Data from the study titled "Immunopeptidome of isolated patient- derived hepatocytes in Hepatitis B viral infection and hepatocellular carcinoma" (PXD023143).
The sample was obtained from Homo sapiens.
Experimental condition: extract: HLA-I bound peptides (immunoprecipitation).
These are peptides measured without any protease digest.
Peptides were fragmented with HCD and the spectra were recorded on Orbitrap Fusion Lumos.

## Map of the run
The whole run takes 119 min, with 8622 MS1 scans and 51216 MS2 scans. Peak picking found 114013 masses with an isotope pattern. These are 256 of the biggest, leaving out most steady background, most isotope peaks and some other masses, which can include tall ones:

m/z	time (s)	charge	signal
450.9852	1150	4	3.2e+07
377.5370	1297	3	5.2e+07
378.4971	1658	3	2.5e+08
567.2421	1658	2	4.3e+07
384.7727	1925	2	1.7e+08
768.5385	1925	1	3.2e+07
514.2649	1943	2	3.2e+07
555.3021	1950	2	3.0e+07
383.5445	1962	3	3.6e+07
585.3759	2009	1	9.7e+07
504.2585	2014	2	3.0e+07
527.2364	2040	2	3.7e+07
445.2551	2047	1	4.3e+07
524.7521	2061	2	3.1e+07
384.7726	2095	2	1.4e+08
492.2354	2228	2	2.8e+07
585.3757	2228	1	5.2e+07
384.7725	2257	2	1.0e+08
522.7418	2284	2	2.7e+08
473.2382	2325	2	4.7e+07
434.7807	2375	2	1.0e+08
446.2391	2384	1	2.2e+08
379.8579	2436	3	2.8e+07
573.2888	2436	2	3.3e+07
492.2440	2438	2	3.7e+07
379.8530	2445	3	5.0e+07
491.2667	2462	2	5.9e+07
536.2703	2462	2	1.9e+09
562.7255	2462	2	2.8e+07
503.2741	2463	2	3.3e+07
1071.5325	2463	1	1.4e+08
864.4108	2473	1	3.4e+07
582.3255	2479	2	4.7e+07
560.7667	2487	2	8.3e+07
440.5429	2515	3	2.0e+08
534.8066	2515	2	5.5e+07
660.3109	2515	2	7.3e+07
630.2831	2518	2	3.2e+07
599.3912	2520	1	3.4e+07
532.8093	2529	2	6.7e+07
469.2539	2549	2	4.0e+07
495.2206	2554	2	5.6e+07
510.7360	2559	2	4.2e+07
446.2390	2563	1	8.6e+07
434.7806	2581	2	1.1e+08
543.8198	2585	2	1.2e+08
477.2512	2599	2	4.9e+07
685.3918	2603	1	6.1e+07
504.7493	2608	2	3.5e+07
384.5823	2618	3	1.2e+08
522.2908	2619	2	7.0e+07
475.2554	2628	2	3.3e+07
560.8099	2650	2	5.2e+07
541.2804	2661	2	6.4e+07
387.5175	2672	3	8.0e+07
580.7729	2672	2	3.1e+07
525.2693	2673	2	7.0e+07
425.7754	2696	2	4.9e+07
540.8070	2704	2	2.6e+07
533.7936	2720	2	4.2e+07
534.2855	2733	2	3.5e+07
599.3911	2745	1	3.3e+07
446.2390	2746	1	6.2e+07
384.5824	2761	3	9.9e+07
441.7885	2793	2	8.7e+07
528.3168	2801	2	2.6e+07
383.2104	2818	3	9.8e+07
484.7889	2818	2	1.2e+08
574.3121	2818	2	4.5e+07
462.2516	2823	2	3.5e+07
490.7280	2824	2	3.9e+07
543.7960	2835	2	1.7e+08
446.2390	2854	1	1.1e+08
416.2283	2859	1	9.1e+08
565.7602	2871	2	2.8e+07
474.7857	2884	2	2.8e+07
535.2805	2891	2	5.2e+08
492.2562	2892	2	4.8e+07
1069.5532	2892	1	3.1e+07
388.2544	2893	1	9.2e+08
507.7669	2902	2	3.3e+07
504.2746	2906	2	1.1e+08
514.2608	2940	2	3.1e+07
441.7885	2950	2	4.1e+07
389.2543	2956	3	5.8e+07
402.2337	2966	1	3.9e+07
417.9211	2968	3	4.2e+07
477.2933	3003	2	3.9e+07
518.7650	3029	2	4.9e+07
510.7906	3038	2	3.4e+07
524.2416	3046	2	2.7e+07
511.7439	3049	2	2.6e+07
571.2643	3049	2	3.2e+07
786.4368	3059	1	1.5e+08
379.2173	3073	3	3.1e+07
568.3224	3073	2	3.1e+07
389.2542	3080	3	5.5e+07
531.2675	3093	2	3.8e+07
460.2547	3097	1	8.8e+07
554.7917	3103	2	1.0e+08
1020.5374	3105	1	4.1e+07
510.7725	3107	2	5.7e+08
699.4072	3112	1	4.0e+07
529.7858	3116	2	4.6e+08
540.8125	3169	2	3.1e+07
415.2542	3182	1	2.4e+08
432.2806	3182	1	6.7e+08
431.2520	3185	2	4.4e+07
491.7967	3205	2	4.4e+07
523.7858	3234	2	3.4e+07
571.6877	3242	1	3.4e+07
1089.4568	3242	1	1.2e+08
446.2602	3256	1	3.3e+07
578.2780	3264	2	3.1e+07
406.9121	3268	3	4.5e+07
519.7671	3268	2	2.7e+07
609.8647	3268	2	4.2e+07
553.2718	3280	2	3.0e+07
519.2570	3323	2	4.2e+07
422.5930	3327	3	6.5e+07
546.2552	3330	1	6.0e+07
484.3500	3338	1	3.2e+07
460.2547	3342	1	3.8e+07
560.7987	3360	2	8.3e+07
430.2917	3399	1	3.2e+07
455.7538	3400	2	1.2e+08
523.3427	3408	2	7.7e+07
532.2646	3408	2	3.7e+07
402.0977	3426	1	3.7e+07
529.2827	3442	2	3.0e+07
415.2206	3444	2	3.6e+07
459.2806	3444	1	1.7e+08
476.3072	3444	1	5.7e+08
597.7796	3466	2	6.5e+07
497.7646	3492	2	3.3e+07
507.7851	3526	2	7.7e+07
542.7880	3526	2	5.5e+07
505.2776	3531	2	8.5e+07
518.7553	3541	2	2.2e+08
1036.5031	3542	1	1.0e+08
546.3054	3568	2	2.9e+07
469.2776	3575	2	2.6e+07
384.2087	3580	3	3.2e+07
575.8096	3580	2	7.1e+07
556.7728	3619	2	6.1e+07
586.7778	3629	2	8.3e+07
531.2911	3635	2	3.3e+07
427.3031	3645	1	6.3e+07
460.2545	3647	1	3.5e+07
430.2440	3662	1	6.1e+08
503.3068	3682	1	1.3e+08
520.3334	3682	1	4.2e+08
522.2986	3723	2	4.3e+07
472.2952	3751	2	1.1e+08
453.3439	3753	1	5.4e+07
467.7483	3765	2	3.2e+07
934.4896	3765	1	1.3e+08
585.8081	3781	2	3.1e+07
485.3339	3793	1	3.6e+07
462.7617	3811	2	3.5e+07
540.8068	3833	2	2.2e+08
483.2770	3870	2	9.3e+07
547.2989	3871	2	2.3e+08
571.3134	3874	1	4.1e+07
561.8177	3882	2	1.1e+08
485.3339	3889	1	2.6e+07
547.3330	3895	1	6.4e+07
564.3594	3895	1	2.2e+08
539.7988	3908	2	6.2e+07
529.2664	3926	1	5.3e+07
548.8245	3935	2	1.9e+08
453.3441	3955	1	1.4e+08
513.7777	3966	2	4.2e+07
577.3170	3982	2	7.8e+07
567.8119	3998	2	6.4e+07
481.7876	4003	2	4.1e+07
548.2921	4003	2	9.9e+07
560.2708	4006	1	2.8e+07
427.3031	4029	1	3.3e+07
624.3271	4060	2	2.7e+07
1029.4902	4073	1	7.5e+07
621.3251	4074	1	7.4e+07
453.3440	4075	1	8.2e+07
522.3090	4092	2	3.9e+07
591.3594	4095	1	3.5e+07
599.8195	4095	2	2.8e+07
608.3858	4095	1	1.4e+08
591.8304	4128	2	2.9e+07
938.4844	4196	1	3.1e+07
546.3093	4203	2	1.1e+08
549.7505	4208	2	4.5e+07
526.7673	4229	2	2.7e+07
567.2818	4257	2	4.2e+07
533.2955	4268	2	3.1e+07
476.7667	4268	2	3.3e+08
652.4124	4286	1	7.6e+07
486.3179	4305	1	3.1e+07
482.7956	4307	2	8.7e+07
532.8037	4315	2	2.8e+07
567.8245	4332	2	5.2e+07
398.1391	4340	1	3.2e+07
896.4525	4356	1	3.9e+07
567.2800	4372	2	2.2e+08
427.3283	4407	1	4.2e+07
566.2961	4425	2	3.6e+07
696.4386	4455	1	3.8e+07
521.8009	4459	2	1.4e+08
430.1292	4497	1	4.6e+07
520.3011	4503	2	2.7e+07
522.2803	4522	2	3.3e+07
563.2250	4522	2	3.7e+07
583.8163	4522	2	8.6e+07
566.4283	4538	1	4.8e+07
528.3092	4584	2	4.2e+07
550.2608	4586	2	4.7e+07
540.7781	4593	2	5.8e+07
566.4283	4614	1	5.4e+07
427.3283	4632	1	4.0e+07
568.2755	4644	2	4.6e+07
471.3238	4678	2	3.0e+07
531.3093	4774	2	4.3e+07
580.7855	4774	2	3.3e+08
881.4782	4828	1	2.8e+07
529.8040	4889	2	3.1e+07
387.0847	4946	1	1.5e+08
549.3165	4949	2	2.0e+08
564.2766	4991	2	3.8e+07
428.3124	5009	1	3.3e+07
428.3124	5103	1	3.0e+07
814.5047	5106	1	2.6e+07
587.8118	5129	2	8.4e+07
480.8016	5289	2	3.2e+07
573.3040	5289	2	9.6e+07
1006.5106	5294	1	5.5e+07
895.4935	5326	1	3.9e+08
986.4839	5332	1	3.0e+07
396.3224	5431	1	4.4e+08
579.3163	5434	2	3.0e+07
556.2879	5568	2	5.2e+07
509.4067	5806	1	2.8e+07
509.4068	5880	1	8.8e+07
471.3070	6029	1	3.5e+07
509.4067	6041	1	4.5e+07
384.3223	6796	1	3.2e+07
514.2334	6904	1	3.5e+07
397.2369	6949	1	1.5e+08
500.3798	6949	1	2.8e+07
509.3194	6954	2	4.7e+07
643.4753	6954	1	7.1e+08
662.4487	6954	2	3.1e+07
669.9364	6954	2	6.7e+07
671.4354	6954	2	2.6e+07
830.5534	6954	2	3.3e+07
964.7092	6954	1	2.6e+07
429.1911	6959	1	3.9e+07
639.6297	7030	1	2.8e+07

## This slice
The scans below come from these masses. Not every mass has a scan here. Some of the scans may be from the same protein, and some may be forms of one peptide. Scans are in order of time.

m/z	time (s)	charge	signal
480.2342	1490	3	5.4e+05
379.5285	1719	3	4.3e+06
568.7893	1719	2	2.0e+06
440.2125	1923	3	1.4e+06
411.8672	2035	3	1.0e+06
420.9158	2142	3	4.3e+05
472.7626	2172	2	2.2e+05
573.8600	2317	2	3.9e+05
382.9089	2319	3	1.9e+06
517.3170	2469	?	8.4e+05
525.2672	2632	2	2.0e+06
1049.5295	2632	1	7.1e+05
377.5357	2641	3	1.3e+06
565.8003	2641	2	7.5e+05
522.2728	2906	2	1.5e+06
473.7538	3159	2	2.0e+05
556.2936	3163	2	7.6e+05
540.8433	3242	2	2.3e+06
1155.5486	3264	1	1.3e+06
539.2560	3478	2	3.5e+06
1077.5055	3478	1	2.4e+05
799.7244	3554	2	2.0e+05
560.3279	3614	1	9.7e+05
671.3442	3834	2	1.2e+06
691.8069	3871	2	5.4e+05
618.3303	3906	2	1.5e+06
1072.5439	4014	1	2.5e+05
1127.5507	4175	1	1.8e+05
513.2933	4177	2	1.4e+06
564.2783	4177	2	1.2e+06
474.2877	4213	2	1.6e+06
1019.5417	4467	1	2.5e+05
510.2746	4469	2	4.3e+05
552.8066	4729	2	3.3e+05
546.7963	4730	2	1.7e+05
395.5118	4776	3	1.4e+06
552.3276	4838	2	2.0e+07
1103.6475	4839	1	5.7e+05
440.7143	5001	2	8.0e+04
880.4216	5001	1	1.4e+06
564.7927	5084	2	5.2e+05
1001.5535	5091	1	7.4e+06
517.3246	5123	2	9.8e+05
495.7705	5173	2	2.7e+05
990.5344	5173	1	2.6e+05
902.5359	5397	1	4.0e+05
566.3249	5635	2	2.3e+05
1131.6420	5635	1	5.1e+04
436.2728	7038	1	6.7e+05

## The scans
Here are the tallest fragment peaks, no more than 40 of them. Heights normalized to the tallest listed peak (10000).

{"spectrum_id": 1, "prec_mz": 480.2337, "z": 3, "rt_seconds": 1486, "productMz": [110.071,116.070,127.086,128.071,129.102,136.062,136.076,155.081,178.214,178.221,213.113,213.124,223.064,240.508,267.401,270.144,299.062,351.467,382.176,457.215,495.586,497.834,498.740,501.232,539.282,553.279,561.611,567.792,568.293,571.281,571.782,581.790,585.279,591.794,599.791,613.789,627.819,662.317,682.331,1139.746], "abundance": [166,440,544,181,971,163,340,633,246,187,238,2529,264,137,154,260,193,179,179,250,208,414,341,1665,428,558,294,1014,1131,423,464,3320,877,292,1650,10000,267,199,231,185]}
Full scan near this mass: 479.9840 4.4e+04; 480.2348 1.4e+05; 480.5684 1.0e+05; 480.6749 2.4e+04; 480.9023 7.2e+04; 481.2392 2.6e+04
Fragment annotation: none made
Sequence: none found

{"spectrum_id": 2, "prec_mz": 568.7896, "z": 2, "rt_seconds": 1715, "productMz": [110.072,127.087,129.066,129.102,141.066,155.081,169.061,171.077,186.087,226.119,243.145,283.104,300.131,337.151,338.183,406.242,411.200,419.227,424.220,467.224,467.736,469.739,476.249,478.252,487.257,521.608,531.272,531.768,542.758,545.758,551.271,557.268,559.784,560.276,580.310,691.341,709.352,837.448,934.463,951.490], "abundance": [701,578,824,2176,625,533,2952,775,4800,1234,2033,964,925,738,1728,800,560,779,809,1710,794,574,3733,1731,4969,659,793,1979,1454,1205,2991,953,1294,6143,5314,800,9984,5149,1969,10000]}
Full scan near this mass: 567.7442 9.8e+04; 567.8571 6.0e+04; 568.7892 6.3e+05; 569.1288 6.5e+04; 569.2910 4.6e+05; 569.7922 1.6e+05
Fragment annotation:
338.183: y2
467.224: y3
580.310: y4
709.352: y5
837.448: y6
419.227: y6++
951.490: y7
476.249: y7++
186.087: b2
300.131: b3
557.268: b5
478.252: b8++
691.341: y5-H2O
934.463: y7-NH3
467.736: y7-NH3++
531.272: y8-H2O++
531.768: y8-NH3++
169.061: b2-NH3
283.104: b3-NH3
411.200: b4-NH3
469.739: b8-NH3++
559.784: precursor-H2O++
560.276: precursor-NH3++
243.145: internal NK
Sequence: GQNKELERY [0.99]
Source protein: Phosphatidylcholine translocator ABCB4 (ABCB4, P21439)

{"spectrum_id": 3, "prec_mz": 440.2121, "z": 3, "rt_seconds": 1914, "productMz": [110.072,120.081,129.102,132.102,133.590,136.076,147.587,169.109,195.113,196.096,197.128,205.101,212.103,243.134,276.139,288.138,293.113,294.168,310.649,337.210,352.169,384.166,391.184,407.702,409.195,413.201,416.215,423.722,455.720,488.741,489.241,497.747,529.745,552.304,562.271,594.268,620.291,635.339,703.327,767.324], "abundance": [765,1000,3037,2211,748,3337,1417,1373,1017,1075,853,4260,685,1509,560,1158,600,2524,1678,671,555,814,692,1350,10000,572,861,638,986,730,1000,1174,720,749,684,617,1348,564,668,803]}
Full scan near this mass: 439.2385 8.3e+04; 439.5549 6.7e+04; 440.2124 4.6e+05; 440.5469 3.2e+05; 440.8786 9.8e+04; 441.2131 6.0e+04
Fragment annotation:
132.102: y1
552.304: y4
455.720: y7++
294.168: b2
147.587: b2++
409.195: b3
205.101: b3++
620.291: b5
310.649: b5++
767.324: b6
384.166: b6++
529.745: b8++
594.268: b9++
243.134: y2-H2O
635.339: y5-CH4SO
423.722: y7-CH4SO++
391.184: b3-H2O
196.096: b3-H2O++
703.327: b6-CH4SO
212.103: internal PN
276.139: internal M[+15.9949]K
293.113: internal YE
110.072: H immonium
136.076: Y immonium
Sequence: RHDPNM[+15.9949]KYEL [0.99]
Source protein: Pre-mRNA-processing-splicing factor 8 (PRPF8, Q6P2Q9)

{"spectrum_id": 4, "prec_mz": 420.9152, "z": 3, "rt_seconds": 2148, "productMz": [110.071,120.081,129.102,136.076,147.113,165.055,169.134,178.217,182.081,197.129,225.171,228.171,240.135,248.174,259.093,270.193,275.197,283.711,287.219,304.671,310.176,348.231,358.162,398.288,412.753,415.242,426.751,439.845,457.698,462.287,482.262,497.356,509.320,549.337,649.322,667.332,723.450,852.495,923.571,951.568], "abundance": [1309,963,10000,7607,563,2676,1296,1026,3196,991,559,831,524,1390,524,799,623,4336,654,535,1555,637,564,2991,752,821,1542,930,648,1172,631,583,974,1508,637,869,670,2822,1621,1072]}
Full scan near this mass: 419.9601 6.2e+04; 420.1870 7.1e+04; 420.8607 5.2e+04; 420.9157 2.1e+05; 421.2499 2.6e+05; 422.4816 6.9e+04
Fragment annotation:
182.081: y1
310.176: y2
667.332: y5
270.193: b2
398.288: b3
248.174: b4++
723.450: b6
852.495: b7
426.751: b7++
951.568: b8
649.322: y5-H2O
923.571: a8
415.242: precursor-NH3+++
169.134: internal PV-CO
197.129: internal PV
228.171: internal VK
259.093: internal EE
358.162: internal VEE
136.076: Y immonium
Sequence: RIKPVEEVKY [0.99]
Source protein: Uncharacterized protein C1orf21 (C1orf21, Q9H246)

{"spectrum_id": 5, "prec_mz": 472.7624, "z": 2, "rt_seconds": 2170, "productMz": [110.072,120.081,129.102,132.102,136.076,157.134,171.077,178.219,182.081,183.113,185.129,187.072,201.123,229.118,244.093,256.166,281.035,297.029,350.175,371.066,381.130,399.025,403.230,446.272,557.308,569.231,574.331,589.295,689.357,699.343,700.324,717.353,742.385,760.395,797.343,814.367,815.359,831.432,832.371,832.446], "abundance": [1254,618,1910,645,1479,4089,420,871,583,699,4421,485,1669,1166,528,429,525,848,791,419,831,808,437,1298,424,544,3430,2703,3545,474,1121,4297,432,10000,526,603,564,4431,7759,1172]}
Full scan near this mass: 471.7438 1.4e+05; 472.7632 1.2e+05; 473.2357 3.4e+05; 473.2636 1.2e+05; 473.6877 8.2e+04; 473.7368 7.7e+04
Fragment annotation:
132.102: y1
446.272: y4
574.331: y5
689.357: y6
760.395: y7
831.432: y8
185.129: b2
256.166: b3
742.385: b7
557.308: y5-NH3
157.134: a2
187.072: internal AD
244.093: internal DQ
Sequence: LAADQSRAL [0.99]
Source protein: Beta-2-syntrophin (SNTB2, Q13425)

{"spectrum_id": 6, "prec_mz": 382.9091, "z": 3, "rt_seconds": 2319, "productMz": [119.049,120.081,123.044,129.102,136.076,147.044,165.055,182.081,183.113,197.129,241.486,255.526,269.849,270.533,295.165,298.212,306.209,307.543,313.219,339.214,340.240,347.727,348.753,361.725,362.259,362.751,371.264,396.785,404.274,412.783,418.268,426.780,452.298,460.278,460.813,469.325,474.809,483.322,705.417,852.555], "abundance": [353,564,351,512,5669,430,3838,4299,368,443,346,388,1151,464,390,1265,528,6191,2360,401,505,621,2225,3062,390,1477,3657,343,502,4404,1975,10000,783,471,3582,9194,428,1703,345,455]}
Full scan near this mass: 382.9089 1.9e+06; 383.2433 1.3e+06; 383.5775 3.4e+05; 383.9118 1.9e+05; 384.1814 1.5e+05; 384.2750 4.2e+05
Fragment annotation:
182.081: y1
295.165: y2
306.209: b5++
362.751: b6++
852.555: b7
426.780: b7++
483.322: b8++
418.268: b7-NH3++
474.809: b8-NH3++
136.076: Y immonium
Sequence: RIRKGLQLY [0.99]
Source protein: Pre-mRNA-processing-splicing factor 8 (PRPF8, Q6P2Q9)

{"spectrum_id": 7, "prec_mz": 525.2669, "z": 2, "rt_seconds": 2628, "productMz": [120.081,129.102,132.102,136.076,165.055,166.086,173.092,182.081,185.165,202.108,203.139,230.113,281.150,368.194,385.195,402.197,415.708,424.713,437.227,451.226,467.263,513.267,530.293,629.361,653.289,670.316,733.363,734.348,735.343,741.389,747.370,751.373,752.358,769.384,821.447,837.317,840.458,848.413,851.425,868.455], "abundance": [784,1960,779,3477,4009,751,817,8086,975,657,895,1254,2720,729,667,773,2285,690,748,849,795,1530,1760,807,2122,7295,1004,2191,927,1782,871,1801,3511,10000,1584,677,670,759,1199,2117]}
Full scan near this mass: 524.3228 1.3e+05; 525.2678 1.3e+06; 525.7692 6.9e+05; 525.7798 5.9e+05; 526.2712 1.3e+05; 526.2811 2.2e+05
Fragment annotation:
182.081: y1
281.150: y2
368.194: b3
670.316: b6
769.384: b7
385.195: b7++
868.455: b8
653.289: b6-NH3
751.373: b7-H2O
752.358: b7-NH3
851.425: b8-NH3
741.389: a7
840.458: a8
402.197: internal STNV
136.076: Y immonium
Sequence: [-17.0265]-QQKSTNVVY [0.99]
Source protein: Bifunctional 3'-phosphoadenosine 5'-phosphosulfate synthase 2 (PAPSS2, O95340)

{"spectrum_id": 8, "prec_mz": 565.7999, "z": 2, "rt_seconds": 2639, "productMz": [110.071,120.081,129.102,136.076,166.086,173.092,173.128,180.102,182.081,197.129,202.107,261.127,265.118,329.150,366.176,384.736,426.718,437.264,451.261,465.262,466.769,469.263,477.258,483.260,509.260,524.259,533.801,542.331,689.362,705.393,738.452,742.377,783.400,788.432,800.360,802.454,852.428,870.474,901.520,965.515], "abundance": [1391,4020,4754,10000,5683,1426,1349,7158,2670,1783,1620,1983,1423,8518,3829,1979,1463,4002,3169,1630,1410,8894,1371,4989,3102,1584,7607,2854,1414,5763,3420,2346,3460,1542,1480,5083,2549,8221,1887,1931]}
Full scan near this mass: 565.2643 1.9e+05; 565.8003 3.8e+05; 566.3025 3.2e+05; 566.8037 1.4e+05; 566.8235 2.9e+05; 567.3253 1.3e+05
Fragment annotation:
166.086: y1
329.150: y2
742.377: y6
870.474: y7
509.260: y8++
261.127: b2
802.454: b7
965.515: b8
483.260: b8++
477.258: y8-CH4SO++
197.129: b2-CH4SO
738.452: b7-CH4SO
901.520: b8-CH4SO
533.801: precursor-CH4SO++
120.081: F immonium
136.076: Y immonium
Sequence: LM[+15.9949]KKEGVYF [0.99]
Source protein: Phosphatidylcholine translocator ABCB4 (ABCB4, P21439)

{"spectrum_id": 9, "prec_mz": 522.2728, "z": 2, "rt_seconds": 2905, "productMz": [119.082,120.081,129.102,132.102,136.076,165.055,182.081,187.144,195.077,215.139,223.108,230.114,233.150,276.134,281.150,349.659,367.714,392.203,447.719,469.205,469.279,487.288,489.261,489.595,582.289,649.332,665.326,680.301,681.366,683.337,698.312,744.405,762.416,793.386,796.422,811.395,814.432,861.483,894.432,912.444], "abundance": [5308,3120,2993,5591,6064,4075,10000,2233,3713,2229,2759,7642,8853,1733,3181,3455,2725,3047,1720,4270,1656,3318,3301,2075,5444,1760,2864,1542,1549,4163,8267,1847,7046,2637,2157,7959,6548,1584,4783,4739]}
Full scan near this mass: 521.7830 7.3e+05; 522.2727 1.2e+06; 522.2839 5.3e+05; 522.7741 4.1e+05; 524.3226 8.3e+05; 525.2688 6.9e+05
Fragment annotation:
132.102: y1
233.150: y2
814.432: y7
230.114: b2
698.312: b6
349.659: b6++
811.395: b7
912.444: b8
215.139: y2-H2O
796.422: y7-H2O
276.134: b5-H2O++
680.301: b6-H2O
793.386: b7-H2O
894.432: b8-H2O
447.719: b8-H2O++
469.205: internal TTHE
Sequence: TQTTHELTI [0.99]
Source protein: Poly(rC)-binding protein 1 (PCBP1, Q15365)

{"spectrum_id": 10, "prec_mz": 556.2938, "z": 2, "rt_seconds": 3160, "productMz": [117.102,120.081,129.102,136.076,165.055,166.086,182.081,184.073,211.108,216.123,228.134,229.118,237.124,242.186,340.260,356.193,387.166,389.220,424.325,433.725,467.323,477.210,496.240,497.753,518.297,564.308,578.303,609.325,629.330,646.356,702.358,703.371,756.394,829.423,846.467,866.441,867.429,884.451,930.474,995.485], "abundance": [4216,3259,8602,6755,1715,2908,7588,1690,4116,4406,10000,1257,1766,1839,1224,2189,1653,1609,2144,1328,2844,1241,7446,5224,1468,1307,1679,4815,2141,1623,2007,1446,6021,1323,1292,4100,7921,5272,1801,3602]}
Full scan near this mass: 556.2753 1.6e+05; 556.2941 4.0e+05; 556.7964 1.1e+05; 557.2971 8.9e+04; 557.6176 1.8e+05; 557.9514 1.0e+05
Fragment annotation:
182.081: y1
496.240: y4
609.325: y5
756.394: y6
884.451: y7
228.134: b2
356.193: b3
866.441: y7-H2O
867.429: y7-NH3
433.725: y7-H2O++
995.485: y8-NH3
497.753: y8-H2O++
211.108: b2-NH3
242.186: internal LK
389.220: internal QFL
518.297: internal FLKE
120.081: F immonium
136.076: Y immonium
Sequence: VQQFLKEGY [0.99]
Source protein: WASH complex subunit 5 (WASHC5, Q12768)

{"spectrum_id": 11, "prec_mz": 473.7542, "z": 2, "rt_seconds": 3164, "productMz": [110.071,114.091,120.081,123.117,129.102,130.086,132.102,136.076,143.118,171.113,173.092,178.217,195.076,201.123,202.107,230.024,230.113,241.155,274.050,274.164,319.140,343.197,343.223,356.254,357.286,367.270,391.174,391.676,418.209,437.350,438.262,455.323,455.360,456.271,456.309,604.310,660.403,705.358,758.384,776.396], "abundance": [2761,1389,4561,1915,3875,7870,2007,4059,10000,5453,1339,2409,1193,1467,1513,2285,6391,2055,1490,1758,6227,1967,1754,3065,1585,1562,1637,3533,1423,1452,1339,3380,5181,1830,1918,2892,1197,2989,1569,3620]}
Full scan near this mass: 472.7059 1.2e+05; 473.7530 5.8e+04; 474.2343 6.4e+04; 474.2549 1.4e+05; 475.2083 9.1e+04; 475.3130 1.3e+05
Fragment annotation:
319.140: y2
418.209: y3
604.310: y5
705.358: y6
776.396: y7
171.113: b2
343.197: b4
758.384: y7-H2O
143.118: a2
110.071: H immonium
136.076: Y immonium
Sequence: GLATSVVHY [0.99]
Source protein: Proline-rich protein 12 (PRR12, Q9ULL5)

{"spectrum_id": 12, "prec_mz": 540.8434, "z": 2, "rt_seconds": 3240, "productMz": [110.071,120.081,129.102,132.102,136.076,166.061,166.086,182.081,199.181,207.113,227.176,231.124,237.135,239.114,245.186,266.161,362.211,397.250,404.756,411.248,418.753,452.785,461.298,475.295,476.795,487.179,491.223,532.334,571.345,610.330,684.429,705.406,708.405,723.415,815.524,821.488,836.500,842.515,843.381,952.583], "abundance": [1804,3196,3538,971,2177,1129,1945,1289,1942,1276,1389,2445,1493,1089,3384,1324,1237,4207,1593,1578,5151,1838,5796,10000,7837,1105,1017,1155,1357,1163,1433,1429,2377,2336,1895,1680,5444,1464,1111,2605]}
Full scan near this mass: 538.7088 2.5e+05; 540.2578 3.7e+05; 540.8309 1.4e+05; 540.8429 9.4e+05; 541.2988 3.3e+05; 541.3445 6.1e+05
Fragment annotation:
132.102: y1
245.186: y2
815.524: y7
952.583: y8
476.795: y8++
266.161: b2
610.330: b5
723.415: b6
362.211: b6++
836.500: b7
418.753: b7++
475.295: b8++
227.176: y2-H2O
705.406: b6-H2O
532.334: precursor-NH3++
110.071: H immonium
Sequence: KHDTKLLIL [0.99]
Source protein: Pre-mRNA-processing-splicing factor 8 (PRPF8, Q6P2Q9)

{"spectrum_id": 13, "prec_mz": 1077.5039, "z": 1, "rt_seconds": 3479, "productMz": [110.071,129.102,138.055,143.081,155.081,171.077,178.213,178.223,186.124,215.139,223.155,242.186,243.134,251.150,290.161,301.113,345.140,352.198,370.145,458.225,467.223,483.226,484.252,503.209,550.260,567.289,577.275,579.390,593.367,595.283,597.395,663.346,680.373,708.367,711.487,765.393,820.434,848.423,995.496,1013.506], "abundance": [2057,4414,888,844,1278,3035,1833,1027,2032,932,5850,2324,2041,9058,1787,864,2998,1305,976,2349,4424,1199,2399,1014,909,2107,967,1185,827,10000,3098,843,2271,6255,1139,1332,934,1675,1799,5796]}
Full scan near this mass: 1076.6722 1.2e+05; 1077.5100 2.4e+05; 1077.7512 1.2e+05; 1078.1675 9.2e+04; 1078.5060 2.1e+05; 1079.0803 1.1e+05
Fragment annotation:
370.145: y3
483.226: y4
251.150: b2
352.198: b3
467.223: b4
595.283: b5
708.367: b6
765.393: b7
577.275: b5-H2O
848.423: b8-CH4SO
223.155: a2
567.289: a5
680.373: a6
1013.506: precursor-CH4SO
215.139: internal IT
345.140: internal TDQ
458.225: internal ITDQ
110.071: H immonium
Sequence: HITDQIGM[+15.9949]F [0.99]
Source protein: Aspartate aminotransferase, mitochondrial (GOT2, P00505) (or a close relative)

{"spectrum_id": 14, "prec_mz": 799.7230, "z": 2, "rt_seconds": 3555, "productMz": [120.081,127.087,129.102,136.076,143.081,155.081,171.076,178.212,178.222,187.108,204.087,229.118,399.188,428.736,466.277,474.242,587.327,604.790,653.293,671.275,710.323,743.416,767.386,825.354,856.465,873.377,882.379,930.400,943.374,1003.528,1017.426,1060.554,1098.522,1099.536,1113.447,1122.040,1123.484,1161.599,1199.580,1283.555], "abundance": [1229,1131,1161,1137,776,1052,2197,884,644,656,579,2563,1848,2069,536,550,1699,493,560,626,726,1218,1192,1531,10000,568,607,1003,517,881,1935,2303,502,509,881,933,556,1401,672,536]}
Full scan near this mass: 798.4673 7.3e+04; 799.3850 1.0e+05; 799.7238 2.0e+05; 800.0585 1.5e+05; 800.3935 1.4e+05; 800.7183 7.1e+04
Fragment annotation: none made
Sequence: not identified

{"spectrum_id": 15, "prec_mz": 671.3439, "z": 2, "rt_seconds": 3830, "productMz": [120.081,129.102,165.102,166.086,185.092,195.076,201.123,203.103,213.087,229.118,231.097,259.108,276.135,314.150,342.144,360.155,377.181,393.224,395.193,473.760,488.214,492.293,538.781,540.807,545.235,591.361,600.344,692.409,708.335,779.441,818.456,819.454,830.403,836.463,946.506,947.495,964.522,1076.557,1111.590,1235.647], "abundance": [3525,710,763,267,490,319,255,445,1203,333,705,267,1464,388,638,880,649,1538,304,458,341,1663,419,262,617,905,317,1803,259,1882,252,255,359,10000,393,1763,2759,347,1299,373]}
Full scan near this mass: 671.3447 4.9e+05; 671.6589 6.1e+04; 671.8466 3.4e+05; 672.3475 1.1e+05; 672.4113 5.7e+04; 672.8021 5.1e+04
Fragment annotation:
166.086: y1
393.224: y3
492.293: y4
591.361: y5
692.409: y6
779.441: y7
836.463: y8
964.522: y9
1111.590: y10
231.097: b2
818.456: y8-H2O
946.506: y9-H2O
947.495: y9-NH3
473.760: y9-H2O++
213.087: b2-H2O
360.155: b3-H2O
488.214: b4-H2O
545.235: b5-H2O
203.103: a2
201.123: internal TV
276.135: internal FQ
377.181: internal TFQ
120.081: F immonium
819.454: y8-H2O isotope
Sequence: ETFQGSTVVRAF [0.99]
Source protein: ATP-binding cassette sub-family C member 6 (ABCC6, O95255)

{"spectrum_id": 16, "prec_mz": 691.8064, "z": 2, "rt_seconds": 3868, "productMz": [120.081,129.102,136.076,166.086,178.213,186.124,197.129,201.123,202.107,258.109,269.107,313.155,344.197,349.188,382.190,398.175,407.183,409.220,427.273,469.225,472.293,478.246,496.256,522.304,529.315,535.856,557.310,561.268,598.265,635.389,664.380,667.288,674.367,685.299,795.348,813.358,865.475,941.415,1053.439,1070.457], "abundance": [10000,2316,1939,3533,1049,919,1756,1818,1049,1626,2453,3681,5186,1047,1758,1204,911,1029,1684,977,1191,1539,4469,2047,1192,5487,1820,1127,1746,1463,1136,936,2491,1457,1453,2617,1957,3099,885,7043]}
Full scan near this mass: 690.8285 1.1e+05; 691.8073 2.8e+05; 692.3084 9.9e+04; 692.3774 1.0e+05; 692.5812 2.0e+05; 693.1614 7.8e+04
Fragment annotation:
166.086: y1
313.155: y2
269.107: b2
382.190: b3
469.225: b4
598.265: b5
685.299: b6
813.358: b7
407.183: b7++
941.415: b8
1070.457: b9
667.288: b6-H2O
795.348: b7-H2O
398.175: b7-H2O++
1053.439: b9-NH3
201.123: internal IS
258.109: internal QE
120.081: F immonium
Sequence: MHISESQQEFF [0.99]
Source protein: Uncharacterized protein C1orf21 (C1orf21, Q9H246)

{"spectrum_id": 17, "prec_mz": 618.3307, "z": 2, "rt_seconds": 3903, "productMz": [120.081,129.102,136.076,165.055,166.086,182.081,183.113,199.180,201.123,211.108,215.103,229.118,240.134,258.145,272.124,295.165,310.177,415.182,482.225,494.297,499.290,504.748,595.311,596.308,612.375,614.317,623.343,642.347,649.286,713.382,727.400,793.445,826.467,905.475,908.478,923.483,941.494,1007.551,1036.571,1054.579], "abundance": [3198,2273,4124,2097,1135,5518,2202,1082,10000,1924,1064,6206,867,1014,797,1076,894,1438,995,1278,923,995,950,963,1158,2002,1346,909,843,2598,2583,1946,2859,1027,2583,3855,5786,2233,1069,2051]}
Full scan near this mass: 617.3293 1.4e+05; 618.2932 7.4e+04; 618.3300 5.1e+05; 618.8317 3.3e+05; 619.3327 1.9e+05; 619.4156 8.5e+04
Fragment annotation:
182.081: y1
295.165: y2
494.297: y4
623.343: y5
793.445: y7
908.478: y8
1007.551: y9
229.118: b2
941.494: b9
1054.579: b10
211.108: b2-H2O
310.177: b3-H2O
482.225: b5-H2O
595.311: b6-H2O
923.483: b9-H2O
1036.571: b10-H2O
201.123: a2
215.103: internal VD
240.134: internal EK-H2O
258.145: internal EK
272.124: internal VDG
415.182: internal DGLE
136.076: Y immonium
Sequence: EVVDGLEKAIY [0.99]
Source protein: Catechol O-methyltransferase (COMT, P21964)

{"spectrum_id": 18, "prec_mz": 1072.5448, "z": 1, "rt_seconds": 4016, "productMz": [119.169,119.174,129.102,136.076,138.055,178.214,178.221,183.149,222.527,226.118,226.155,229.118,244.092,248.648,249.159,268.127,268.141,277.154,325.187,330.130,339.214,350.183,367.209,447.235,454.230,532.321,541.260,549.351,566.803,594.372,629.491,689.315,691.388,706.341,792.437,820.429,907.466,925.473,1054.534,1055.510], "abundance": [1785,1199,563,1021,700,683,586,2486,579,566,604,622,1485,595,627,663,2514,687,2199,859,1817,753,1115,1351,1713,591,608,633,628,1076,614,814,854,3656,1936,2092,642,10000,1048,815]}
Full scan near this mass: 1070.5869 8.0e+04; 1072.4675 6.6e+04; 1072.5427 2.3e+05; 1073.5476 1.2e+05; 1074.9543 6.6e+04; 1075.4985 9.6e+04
Fragment annotation:
706.341: y6
268.141: b2
367.209: b3
691.388: b6
820.429: b7
907.466: b8
689.315: y6-NH3
447.235: b4-NH3
339.214: a3
792.437: a7
1054.534: precursor-H2O
1055.510: precursor-NH3
325.187: internal PIN
454.230: internal PINE
541.260: internal PINES
Sequence: [-17.0265]-QRVPINESF [0.90]
Source protein: WASH complex subunit 5 (WASHC5, Q12768)

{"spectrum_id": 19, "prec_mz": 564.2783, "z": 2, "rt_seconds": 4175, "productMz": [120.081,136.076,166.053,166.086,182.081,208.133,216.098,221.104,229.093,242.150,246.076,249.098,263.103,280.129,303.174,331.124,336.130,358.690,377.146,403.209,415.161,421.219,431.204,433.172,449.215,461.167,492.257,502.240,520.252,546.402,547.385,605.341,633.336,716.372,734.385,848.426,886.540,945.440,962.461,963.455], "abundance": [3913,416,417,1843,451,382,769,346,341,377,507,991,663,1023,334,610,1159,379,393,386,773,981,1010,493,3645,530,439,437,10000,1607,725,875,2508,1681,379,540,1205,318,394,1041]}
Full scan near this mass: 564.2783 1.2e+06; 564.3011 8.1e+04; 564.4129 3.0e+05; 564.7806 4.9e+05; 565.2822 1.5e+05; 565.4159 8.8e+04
Fragment annotation:
166.086: y1
280.129: y2
249.098: b2
336.130: b3
449.215: b4
520.252: b5
633.336: b6
734.385: b7
848.426: b8
962.461: b9
263.103: y2-NH3
377.146: y3-NH3
431.204: b4-H2O
502.240: b5-H2O
716.372: b7-H2O
358.690: b7-H2O++
945.440: b9-NH3
221.104: a2
421.219: a4
492.257: a5
605.341: a6
216.098: internal TN
229.093: internal NN
120.081: F immonium
Sequence: [-17.0265]-QHSLAITNNF [0.99]
Source protein: Dedicator of cytokinesis protein 10 (DOCK10, Q96BY6)

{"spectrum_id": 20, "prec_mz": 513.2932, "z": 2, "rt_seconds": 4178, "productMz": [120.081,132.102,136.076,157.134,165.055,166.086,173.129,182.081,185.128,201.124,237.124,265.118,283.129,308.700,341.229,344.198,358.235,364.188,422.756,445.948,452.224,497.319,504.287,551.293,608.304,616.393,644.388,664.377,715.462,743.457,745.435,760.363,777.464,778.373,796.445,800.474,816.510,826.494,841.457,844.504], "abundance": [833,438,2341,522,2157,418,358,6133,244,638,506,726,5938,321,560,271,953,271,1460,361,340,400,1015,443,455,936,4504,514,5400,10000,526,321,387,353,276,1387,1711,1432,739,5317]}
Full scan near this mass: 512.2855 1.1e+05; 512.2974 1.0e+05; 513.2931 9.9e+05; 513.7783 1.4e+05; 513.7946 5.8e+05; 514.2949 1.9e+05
Fragment annotation:
182.081: y1
283.129: y2
841.457: y7
185.128: b2
341.229: b3
497.319: b5
644.388: b6
743.457: b7
844.504: b8
422.756: b8++
265.118: y2-H2O
364.188: y3-H2O
826.494: b8-H2O
157.134: a2
616.393: a6
715.462: a7
816.510: a8
504.287: precursor-H2O++
173.129: internal VT-CO
201.124: internal VT
120.081: F immonium
136.076: Y immonium
Sequence: AIRVGFVTY [0.99]
Source protein: Protein transport protein Sec24C (SEC24C, P53992)

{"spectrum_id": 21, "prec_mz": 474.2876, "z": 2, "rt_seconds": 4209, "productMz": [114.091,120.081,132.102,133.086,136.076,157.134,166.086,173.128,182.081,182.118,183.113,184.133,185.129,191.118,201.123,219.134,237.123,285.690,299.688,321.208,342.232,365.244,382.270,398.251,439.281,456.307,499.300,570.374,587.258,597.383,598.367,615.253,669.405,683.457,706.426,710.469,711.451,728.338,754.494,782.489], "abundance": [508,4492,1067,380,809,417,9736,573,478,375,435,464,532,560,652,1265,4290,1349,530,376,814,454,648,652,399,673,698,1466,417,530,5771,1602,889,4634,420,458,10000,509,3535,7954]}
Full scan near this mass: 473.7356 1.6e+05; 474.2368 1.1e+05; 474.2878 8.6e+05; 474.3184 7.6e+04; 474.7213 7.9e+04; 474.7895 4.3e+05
Fragment annotation:
166.086: y1
237.123: y2
706.426: y6
398.251: b4
499.300: b5
598.367: b6
299.688: b6++
711.451: b7
782.489: b8
191.118: b4-NH3++
570.374: a6
683.457: a7
754.494: a8
157.134: internal AI-CO
173.128: internal TV-CO
183.113: internal TV-H2O
185.129: internal AI
201.123: internal TV
120.081: F immonium
Sequence: GAIRTVIAF [0.99]
Source protein: Phosphatidylcholine translocator ABCB4 (ABCB4, P21439)

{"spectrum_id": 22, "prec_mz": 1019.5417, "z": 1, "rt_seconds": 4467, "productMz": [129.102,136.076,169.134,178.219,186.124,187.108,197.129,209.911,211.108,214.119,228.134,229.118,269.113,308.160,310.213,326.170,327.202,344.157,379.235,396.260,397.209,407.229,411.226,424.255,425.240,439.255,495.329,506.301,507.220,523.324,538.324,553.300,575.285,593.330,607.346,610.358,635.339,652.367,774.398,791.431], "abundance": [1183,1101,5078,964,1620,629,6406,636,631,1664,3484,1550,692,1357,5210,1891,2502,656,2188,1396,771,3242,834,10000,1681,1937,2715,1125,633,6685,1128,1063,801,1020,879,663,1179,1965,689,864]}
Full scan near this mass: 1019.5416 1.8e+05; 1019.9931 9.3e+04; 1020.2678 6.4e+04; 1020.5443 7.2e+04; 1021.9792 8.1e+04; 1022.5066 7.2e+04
Fragment annotation:
269.113: y2
791.431: y7
229.118: b2
326.170: b3
425.240: b4
538.324: b5
652.367: b6
774.398: y7-NH3
407.229: b4-H2O
635.339: b6-NH3
136.076: Y immonium
Sequence: EVPVLNVSY [0.99]
Source protein: ATP-binding cassette sub-family E member 1 (ABCE1, P61221)

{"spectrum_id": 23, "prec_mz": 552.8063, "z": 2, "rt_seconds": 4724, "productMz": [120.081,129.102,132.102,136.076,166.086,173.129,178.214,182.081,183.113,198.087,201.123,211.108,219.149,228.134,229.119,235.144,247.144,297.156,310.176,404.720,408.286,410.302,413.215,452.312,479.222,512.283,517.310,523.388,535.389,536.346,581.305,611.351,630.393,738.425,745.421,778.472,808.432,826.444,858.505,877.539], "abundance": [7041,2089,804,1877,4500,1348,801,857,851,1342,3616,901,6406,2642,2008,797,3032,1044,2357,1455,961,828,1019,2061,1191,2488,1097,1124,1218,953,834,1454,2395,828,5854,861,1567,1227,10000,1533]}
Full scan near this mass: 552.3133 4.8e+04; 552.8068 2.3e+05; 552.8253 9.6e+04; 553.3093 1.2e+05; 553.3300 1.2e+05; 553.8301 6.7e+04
Fragment annotation:
166.086: y1
228.134: b2
413.215: b4
512.283: b5
611.351: b6
826.444: b8
211.108: b2-NH3
808.432: b8-H2O
120.081: F immonium
Sequence: VQQGVVQSLF [0.99]
Source protein: Protein transport protein Sec24C (SEC24C, P53992)

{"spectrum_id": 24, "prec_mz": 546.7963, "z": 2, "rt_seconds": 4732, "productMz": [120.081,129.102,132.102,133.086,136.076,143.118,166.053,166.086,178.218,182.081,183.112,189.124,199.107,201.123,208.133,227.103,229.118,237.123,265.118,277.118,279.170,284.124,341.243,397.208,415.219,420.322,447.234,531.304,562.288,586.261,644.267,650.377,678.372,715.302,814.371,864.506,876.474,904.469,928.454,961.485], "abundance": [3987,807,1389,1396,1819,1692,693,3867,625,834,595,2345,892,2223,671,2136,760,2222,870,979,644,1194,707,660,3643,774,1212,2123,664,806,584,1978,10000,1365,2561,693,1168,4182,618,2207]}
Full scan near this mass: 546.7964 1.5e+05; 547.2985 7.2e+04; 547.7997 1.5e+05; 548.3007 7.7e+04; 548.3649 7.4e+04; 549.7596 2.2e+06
Fragment annotation:
132.102: y1
189.124: y2
415.219: y4
562.288: y5
531.304: b4
678.372: b5
904.469: b7
961.485: b8
397.208: y4-H2O
650.377: a5
876.474: a7
199.107: internal PE-CO
227.103: internal PE
284.124: internal PEG
120.081: F immonium
Sequence: NRFLFPEGI [0.99]
Source protein: Cytosolic 10-formyltetrahydrofolate dehydrogenase (ALDH1L1, O75891) (or a close relative)

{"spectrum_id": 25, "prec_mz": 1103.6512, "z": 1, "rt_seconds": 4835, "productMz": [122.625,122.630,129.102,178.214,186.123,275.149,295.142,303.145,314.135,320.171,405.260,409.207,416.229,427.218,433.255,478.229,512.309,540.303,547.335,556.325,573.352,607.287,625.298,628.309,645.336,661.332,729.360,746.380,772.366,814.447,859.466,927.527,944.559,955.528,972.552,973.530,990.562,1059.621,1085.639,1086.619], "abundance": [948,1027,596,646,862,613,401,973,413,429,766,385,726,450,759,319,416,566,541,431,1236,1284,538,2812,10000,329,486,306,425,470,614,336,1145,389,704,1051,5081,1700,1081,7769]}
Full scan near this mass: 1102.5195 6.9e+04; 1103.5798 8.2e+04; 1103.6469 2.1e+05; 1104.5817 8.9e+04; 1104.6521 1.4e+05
Fragment annotation:
320.171: b2
433.255: b3
645.336: b5
746.380: b6
859.466: b7
972.552: b8
628.309: b5-NH3
729.360: b6-NH3
955.528: b8-NH3
405.260: a3
944.559: a8
1085.639: precursor-H2O
1086.619: precursor-NH3
314.135: internal PDT
427.218: internal LPDT
540.303: internal PDTLL
Sequence: RYLPDTLLL [0.99]
Source protein: Catechol O-methyltransferase (COMT, P21964)

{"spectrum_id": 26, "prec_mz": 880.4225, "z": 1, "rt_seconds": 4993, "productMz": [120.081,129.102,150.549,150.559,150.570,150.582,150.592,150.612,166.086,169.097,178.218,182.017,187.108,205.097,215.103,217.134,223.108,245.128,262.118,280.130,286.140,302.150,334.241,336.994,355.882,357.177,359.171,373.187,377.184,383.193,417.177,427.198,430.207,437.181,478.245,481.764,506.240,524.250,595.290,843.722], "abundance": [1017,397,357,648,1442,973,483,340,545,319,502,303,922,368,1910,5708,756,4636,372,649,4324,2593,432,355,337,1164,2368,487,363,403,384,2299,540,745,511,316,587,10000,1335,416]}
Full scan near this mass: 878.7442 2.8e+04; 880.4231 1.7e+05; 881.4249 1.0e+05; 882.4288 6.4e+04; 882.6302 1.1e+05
Fragment annotation:
166.086: y1
223.108: y2
280.130: y3
427.198: y4
524.250: y5
595.290: y6
215.103: b2
286.140: b3
357.177: b4
205.097: y2-H2O
262.118: y3-H2O
187.108: a2
169.097: internal AP
217.134: internal PF-CO
245.128: internal PF
302.150: internal PFG
359.171: internal PFGG
373.187: internal APFG
120.081: F immonium
Sequence: DVAAPFGGF [0.99]
Source protein: Cytosolic 10-formyltetrahydrofolate dehydrogenase (ALDH1L1, O75891)

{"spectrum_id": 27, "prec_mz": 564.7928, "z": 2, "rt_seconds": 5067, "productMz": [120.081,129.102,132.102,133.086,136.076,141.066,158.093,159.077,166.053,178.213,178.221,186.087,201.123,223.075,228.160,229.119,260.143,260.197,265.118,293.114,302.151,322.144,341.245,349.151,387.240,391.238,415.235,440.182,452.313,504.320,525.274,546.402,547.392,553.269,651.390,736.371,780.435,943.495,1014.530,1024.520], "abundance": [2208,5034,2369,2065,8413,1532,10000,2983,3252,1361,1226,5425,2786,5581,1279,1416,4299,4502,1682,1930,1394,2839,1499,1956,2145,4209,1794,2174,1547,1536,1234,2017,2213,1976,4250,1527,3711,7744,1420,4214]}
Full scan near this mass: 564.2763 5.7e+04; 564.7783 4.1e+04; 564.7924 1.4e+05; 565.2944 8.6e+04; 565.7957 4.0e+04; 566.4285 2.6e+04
Fragment annotation:
132.102: y1
260.197: y2
391.238: y3
504.320: y4
651.390: y5
780.435: y6
943.495: y7
1014.530: y8
186.087: b2
349.151: b3
158.093: a2
260.143: internal MK
265.118: internal YE-CO
293.114: internal YE
440.182: internal YEF
553.269: internal YEFI
120.081: F immonium
136.076: Y immonium
Sequence: NAYEFIMKL [0.99]
Source protein: Phosphatidylcholine translocator ABCB4 (ABCB4, P21439)

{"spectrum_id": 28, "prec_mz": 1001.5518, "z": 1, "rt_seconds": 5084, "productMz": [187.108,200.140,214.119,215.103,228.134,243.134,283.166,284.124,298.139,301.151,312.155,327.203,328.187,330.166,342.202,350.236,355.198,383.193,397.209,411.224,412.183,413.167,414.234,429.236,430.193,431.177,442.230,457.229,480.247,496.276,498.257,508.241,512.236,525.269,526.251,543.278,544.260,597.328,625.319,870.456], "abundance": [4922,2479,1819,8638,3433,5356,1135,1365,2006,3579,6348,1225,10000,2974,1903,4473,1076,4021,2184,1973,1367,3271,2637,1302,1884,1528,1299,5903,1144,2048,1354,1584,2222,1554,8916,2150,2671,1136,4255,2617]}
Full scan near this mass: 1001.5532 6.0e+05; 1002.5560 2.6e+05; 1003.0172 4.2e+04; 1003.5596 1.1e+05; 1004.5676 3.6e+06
Fragment annotation:
215.103: b2
328.187: b3
457.229: b4
544.260: b5
870.456: b8
526.251: b5-H2O
625.319: b6-H2O
187.108: a2
429.236: a4
301.151: internal SVN
312.155: internal IES-H2O
327.203: internal VNL
330.166: internal IES
342.202: internal VIE
414.234: internal SVNL
430.193: internal ESVN
Sequence: DVIESVNLL [0.50]; or DVLESVNLL [0.50]
The sequence fits with Ile and with Leu.
Source protein: AP-2 complex subunit mu (AP2M1, Q96CW1) (or a close relative)

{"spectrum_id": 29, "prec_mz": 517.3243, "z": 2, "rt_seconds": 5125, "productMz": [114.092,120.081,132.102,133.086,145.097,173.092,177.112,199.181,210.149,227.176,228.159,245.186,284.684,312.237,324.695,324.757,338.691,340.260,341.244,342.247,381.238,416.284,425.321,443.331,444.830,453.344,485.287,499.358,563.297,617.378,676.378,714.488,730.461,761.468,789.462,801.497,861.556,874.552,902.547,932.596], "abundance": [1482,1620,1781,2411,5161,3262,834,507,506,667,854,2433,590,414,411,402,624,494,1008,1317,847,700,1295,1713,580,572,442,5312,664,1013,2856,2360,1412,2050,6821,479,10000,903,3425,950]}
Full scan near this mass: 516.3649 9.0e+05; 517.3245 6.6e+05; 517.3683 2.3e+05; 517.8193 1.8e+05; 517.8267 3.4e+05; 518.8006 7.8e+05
Fragment annotation:
132.102: y1
245.186: y2
714.488: y6
861.556: y7
932.596: y8
173.092: b2
563.297: b5
676.378: b6
338.691: b6++
789.462: b7
902.547: b8
114.092: y1-H2O
227.176: y2-H2O
340.260: y3-H2O
453.344: y4-H2O
145.097: a2
761.468: a7
874.552: a8
120.081: F immonium
Sequence: TAFSRLILI [0.99]
Source protein: Pre-mRNA-processing-splicing factor 8 (PRPF8, Q6P2Q9)

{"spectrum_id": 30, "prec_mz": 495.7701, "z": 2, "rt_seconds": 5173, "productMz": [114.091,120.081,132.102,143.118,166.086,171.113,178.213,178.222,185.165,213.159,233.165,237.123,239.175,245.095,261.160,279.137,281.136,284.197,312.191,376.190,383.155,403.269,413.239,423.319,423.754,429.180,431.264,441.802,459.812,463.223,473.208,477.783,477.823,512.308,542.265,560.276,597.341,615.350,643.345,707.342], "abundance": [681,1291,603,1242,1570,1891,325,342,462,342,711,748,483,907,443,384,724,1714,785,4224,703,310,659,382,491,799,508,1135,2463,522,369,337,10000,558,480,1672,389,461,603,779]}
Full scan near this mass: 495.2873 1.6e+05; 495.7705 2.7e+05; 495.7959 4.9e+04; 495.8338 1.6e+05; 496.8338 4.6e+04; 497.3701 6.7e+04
Fragment annotation:
132.102: y1
279.137: y2
376.190: y3
463.223: y4
560.276: y5
707.342: y6
171.113: b2
284.197: b3
431.264: b4
615.350: b6
114.091: y1-H2O
312.191: y3-CH4SO
542.265: y5-H2O
643.345: y6-CH4SO
597.341: b6-H2O
143.118: a2
403.269: a4
429.180: internal PSPM[+15.9949]
120.081: F immonium
Sequence: VAIFPSPM[+15.9949]L [0.99]
Source protein: Bifunctional 3'-phosphoadenosine 5'-phosphosulfate synthase 2 (PAPSS2, O95340)

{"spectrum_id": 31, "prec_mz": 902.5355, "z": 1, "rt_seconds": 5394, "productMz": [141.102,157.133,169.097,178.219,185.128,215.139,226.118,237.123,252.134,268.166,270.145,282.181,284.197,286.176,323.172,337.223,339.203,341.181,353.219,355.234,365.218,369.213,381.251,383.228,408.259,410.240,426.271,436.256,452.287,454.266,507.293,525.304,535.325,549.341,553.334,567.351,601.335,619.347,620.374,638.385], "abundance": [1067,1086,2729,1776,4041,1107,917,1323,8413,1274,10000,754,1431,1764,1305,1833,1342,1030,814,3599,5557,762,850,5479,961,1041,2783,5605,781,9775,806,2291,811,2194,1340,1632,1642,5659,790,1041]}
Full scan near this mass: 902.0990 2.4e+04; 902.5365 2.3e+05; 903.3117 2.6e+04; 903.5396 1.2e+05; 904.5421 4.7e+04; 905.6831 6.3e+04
Fragment annotation:
237.123: y2
619.347: y6
185.128: b2
284.197: b3
381.251: b4
452.287: b5
553.334: b6
601.335: y6-H2O
535.325: b6-H2O
157.133: a2
Sequence: ALVPATLAF [0.99]
Source protein: Peroxisomal ATPase PEX6 (PEX6, Q13608)

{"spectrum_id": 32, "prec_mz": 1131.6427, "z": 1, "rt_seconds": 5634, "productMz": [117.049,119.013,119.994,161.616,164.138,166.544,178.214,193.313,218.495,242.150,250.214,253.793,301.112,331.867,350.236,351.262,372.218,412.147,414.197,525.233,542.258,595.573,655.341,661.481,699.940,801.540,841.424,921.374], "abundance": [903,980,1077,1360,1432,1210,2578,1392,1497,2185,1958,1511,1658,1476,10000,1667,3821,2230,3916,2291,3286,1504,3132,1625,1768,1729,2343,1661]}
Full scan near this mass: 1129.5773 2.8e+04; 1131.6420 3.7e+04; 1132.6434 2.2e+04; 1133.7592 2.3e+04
Fragment annotation:
242.150: b2
542.258: b5
655.341: b6
525.233: b5-NH3
Sequence: IQNADLIVVF [0.90]
Source protein: Phosphatidylcholine translocator ABCB4 (ABCB4, P21439) (or a close relative)

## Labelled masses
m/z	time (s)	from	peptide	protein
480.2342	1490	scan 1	not assigned	-
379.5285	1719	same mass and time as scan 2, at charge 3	GQNKELERY	ABCB4
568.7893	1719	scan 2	GQNKELERY	ABCB4
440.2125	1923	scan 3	RHDPNM[+15.9949]KYEL	PRPF8
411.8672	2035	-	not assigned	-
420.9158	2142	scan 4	RIKPVEEVKY	C1orf21
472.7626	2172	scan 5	LAADQSRAL	SNTB2
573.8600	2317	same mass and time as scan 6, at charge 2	RIRKGLQLY	PRPF8
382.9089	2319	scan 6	RIRKGLQLY	PRPF8
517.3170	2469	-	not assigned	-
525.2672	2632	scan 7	[-17.0265]-QQKSTNVVY	PAPSS2
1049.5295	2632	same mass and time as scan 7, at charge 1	[-17.0265]-QQKSTNVVY	PAPSS2
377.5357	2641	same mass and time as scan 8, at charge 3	LM[+15.9949]KKEGVYF	ABCB4
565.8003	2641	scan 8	LM[+15.9949]KKEGVYF	ABCB4
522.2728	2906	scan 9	TQTTHELTI	PCBP1
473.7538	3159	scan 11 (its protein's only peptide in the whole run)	GLATSVVHY	PRR12 (rests on one peptide)
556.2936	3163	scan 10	VQQFLKEGY	WASHC5
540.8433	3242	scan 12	KHDTKLLIL	PRPF8
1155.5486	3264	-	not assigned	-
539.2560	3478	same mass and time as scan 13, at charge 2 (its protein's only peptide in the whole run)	HITDQIGM[+15.9949]F	GOT2 (or a close relative) (rests on one peptide)
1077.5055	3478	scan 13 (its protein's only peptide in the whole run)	HITDQIGM[+15.9949]F	GOT2 (or a close relative) (rests on one peptide)
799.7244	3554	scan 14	not assigned	-
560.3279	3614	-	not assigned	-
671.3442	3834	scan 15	ETFQGSTVVRAF	ABCC6
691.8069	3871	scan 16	MHISESQQEFF	C1orf21
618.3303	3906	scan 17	EVVDGLEKAIY	COMT
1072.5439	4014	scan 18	[-17.0265]-QRVPINESF	WASHC5
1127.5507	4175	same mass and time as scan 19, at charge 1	[-17.0265]-QHSLAITNNF	DOCK10
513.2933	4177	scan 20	AIRVGFVTY	SEC24C
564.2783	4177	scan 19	[-17.0265]-QHSLAITNNF	DOCK10
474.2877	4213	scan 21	GAIRTVIAF	ABCB4
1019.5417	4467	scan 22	EVPVLNVSY	ABCE1
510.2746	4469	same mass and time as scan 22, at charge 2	EVPVLNVSY	ABCE1
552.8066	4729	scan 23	VQQGVVQSLF	SEC24C
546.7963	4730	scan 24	NRFLFPEGI	ALDH1L1 (or a close relative)
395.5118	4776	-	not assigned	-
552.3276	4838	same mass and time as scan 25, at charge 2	RYLPDTLLL	COMT
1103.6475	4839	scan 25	RYLPDTLLL	COMT
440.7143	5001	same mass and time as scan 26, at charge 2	DVAAPFGGF	ALDH1L1
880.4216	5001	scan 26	DVAAPFGGF	ALDH1L1
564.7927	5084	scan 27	NAYEFIMKL	ABCB4
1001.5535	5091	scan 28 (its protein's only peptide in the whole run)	DVIESVNLL (I or L uncertain)	AP2M1 (or a close relative) (rests on one peptide)
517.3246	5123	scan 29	TAFSRLILI	PRPF8
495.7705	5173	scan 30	VAIFPSPM[+15.9949]L	PAPSS2
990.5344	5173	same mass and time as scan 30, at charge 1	VAIFPSPM[+15.9949]L	PAPSS2
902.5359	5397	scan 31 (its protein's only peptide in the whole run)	ALVPATLAF	PEX6 (rests on one peptide)
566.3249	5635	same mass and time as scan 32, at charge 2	IQNADLIVVF	ABCB4 (or a close relative)
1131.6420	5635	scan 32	IQNADLIVVF	ABCB4 (or a close relative)
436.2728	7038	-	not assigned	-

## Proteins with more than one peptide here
- Scans 2, 8, 21, 27 and 32: 5 peptides of Phosphatidylcholine translocator ABCB4 (ABCB4, P21439). These scans cover residues 261-269, 271-279, 510-518, 617-625 and 1243-1252 of its 1286 residues. 1 of the peptides could also come from a close relative.
- Scans 3, 6, 12 and 29: 4 peptides of Pre-mRNA-processing-splicing factor 8 (PRPF8, Q6P2Q9). These scans cover residues 833-841, 1746-1754, 1931-1939 and 2287-2296 of its 2335 residues.
- Scans 4 and 16: 2 peptides of Uncharacterized protein C1orf21 (C1orf21, Q9H246). These scans cover residues 35-44 and 90-100 of its 121 residues.
- Scans 7 and 30: 2 peptides of Bifunctional 3'-phosphoadenosine 5'-phosphosulfate synthase 2 (PAPSS2, O95340). These scans cover residues 12-20 and 478-486 of its 614 residues.
- Scans 10 and 18: 2 peptides of WASH complex subunit 5 (WASHC5, Q12768). These scans cover residues 213-221 and 341-349 of its 1159 residues.
- Scans 17 and 25: 2 peptides of Catechol O-methyltransferase (COMT, P21964). These scans cover residues 196-204 and 252-262 of its 271 residues.
- Scans 20 and 23: 2 peptides of Protein transport protein Sec24C (SEC24C, P53992). These scans cover residues 544-552 and 997-1006 of its 1094 residues.
- Scans 24 and 26: 2 peptides of Cytosolic 10-formyltetrahydrofolate dehydrogenase (ALDH1L1, O75891). These scans cover residues 165-173 and 867-875 of its 902 residues. 1 of the peptides could also come from a close relative.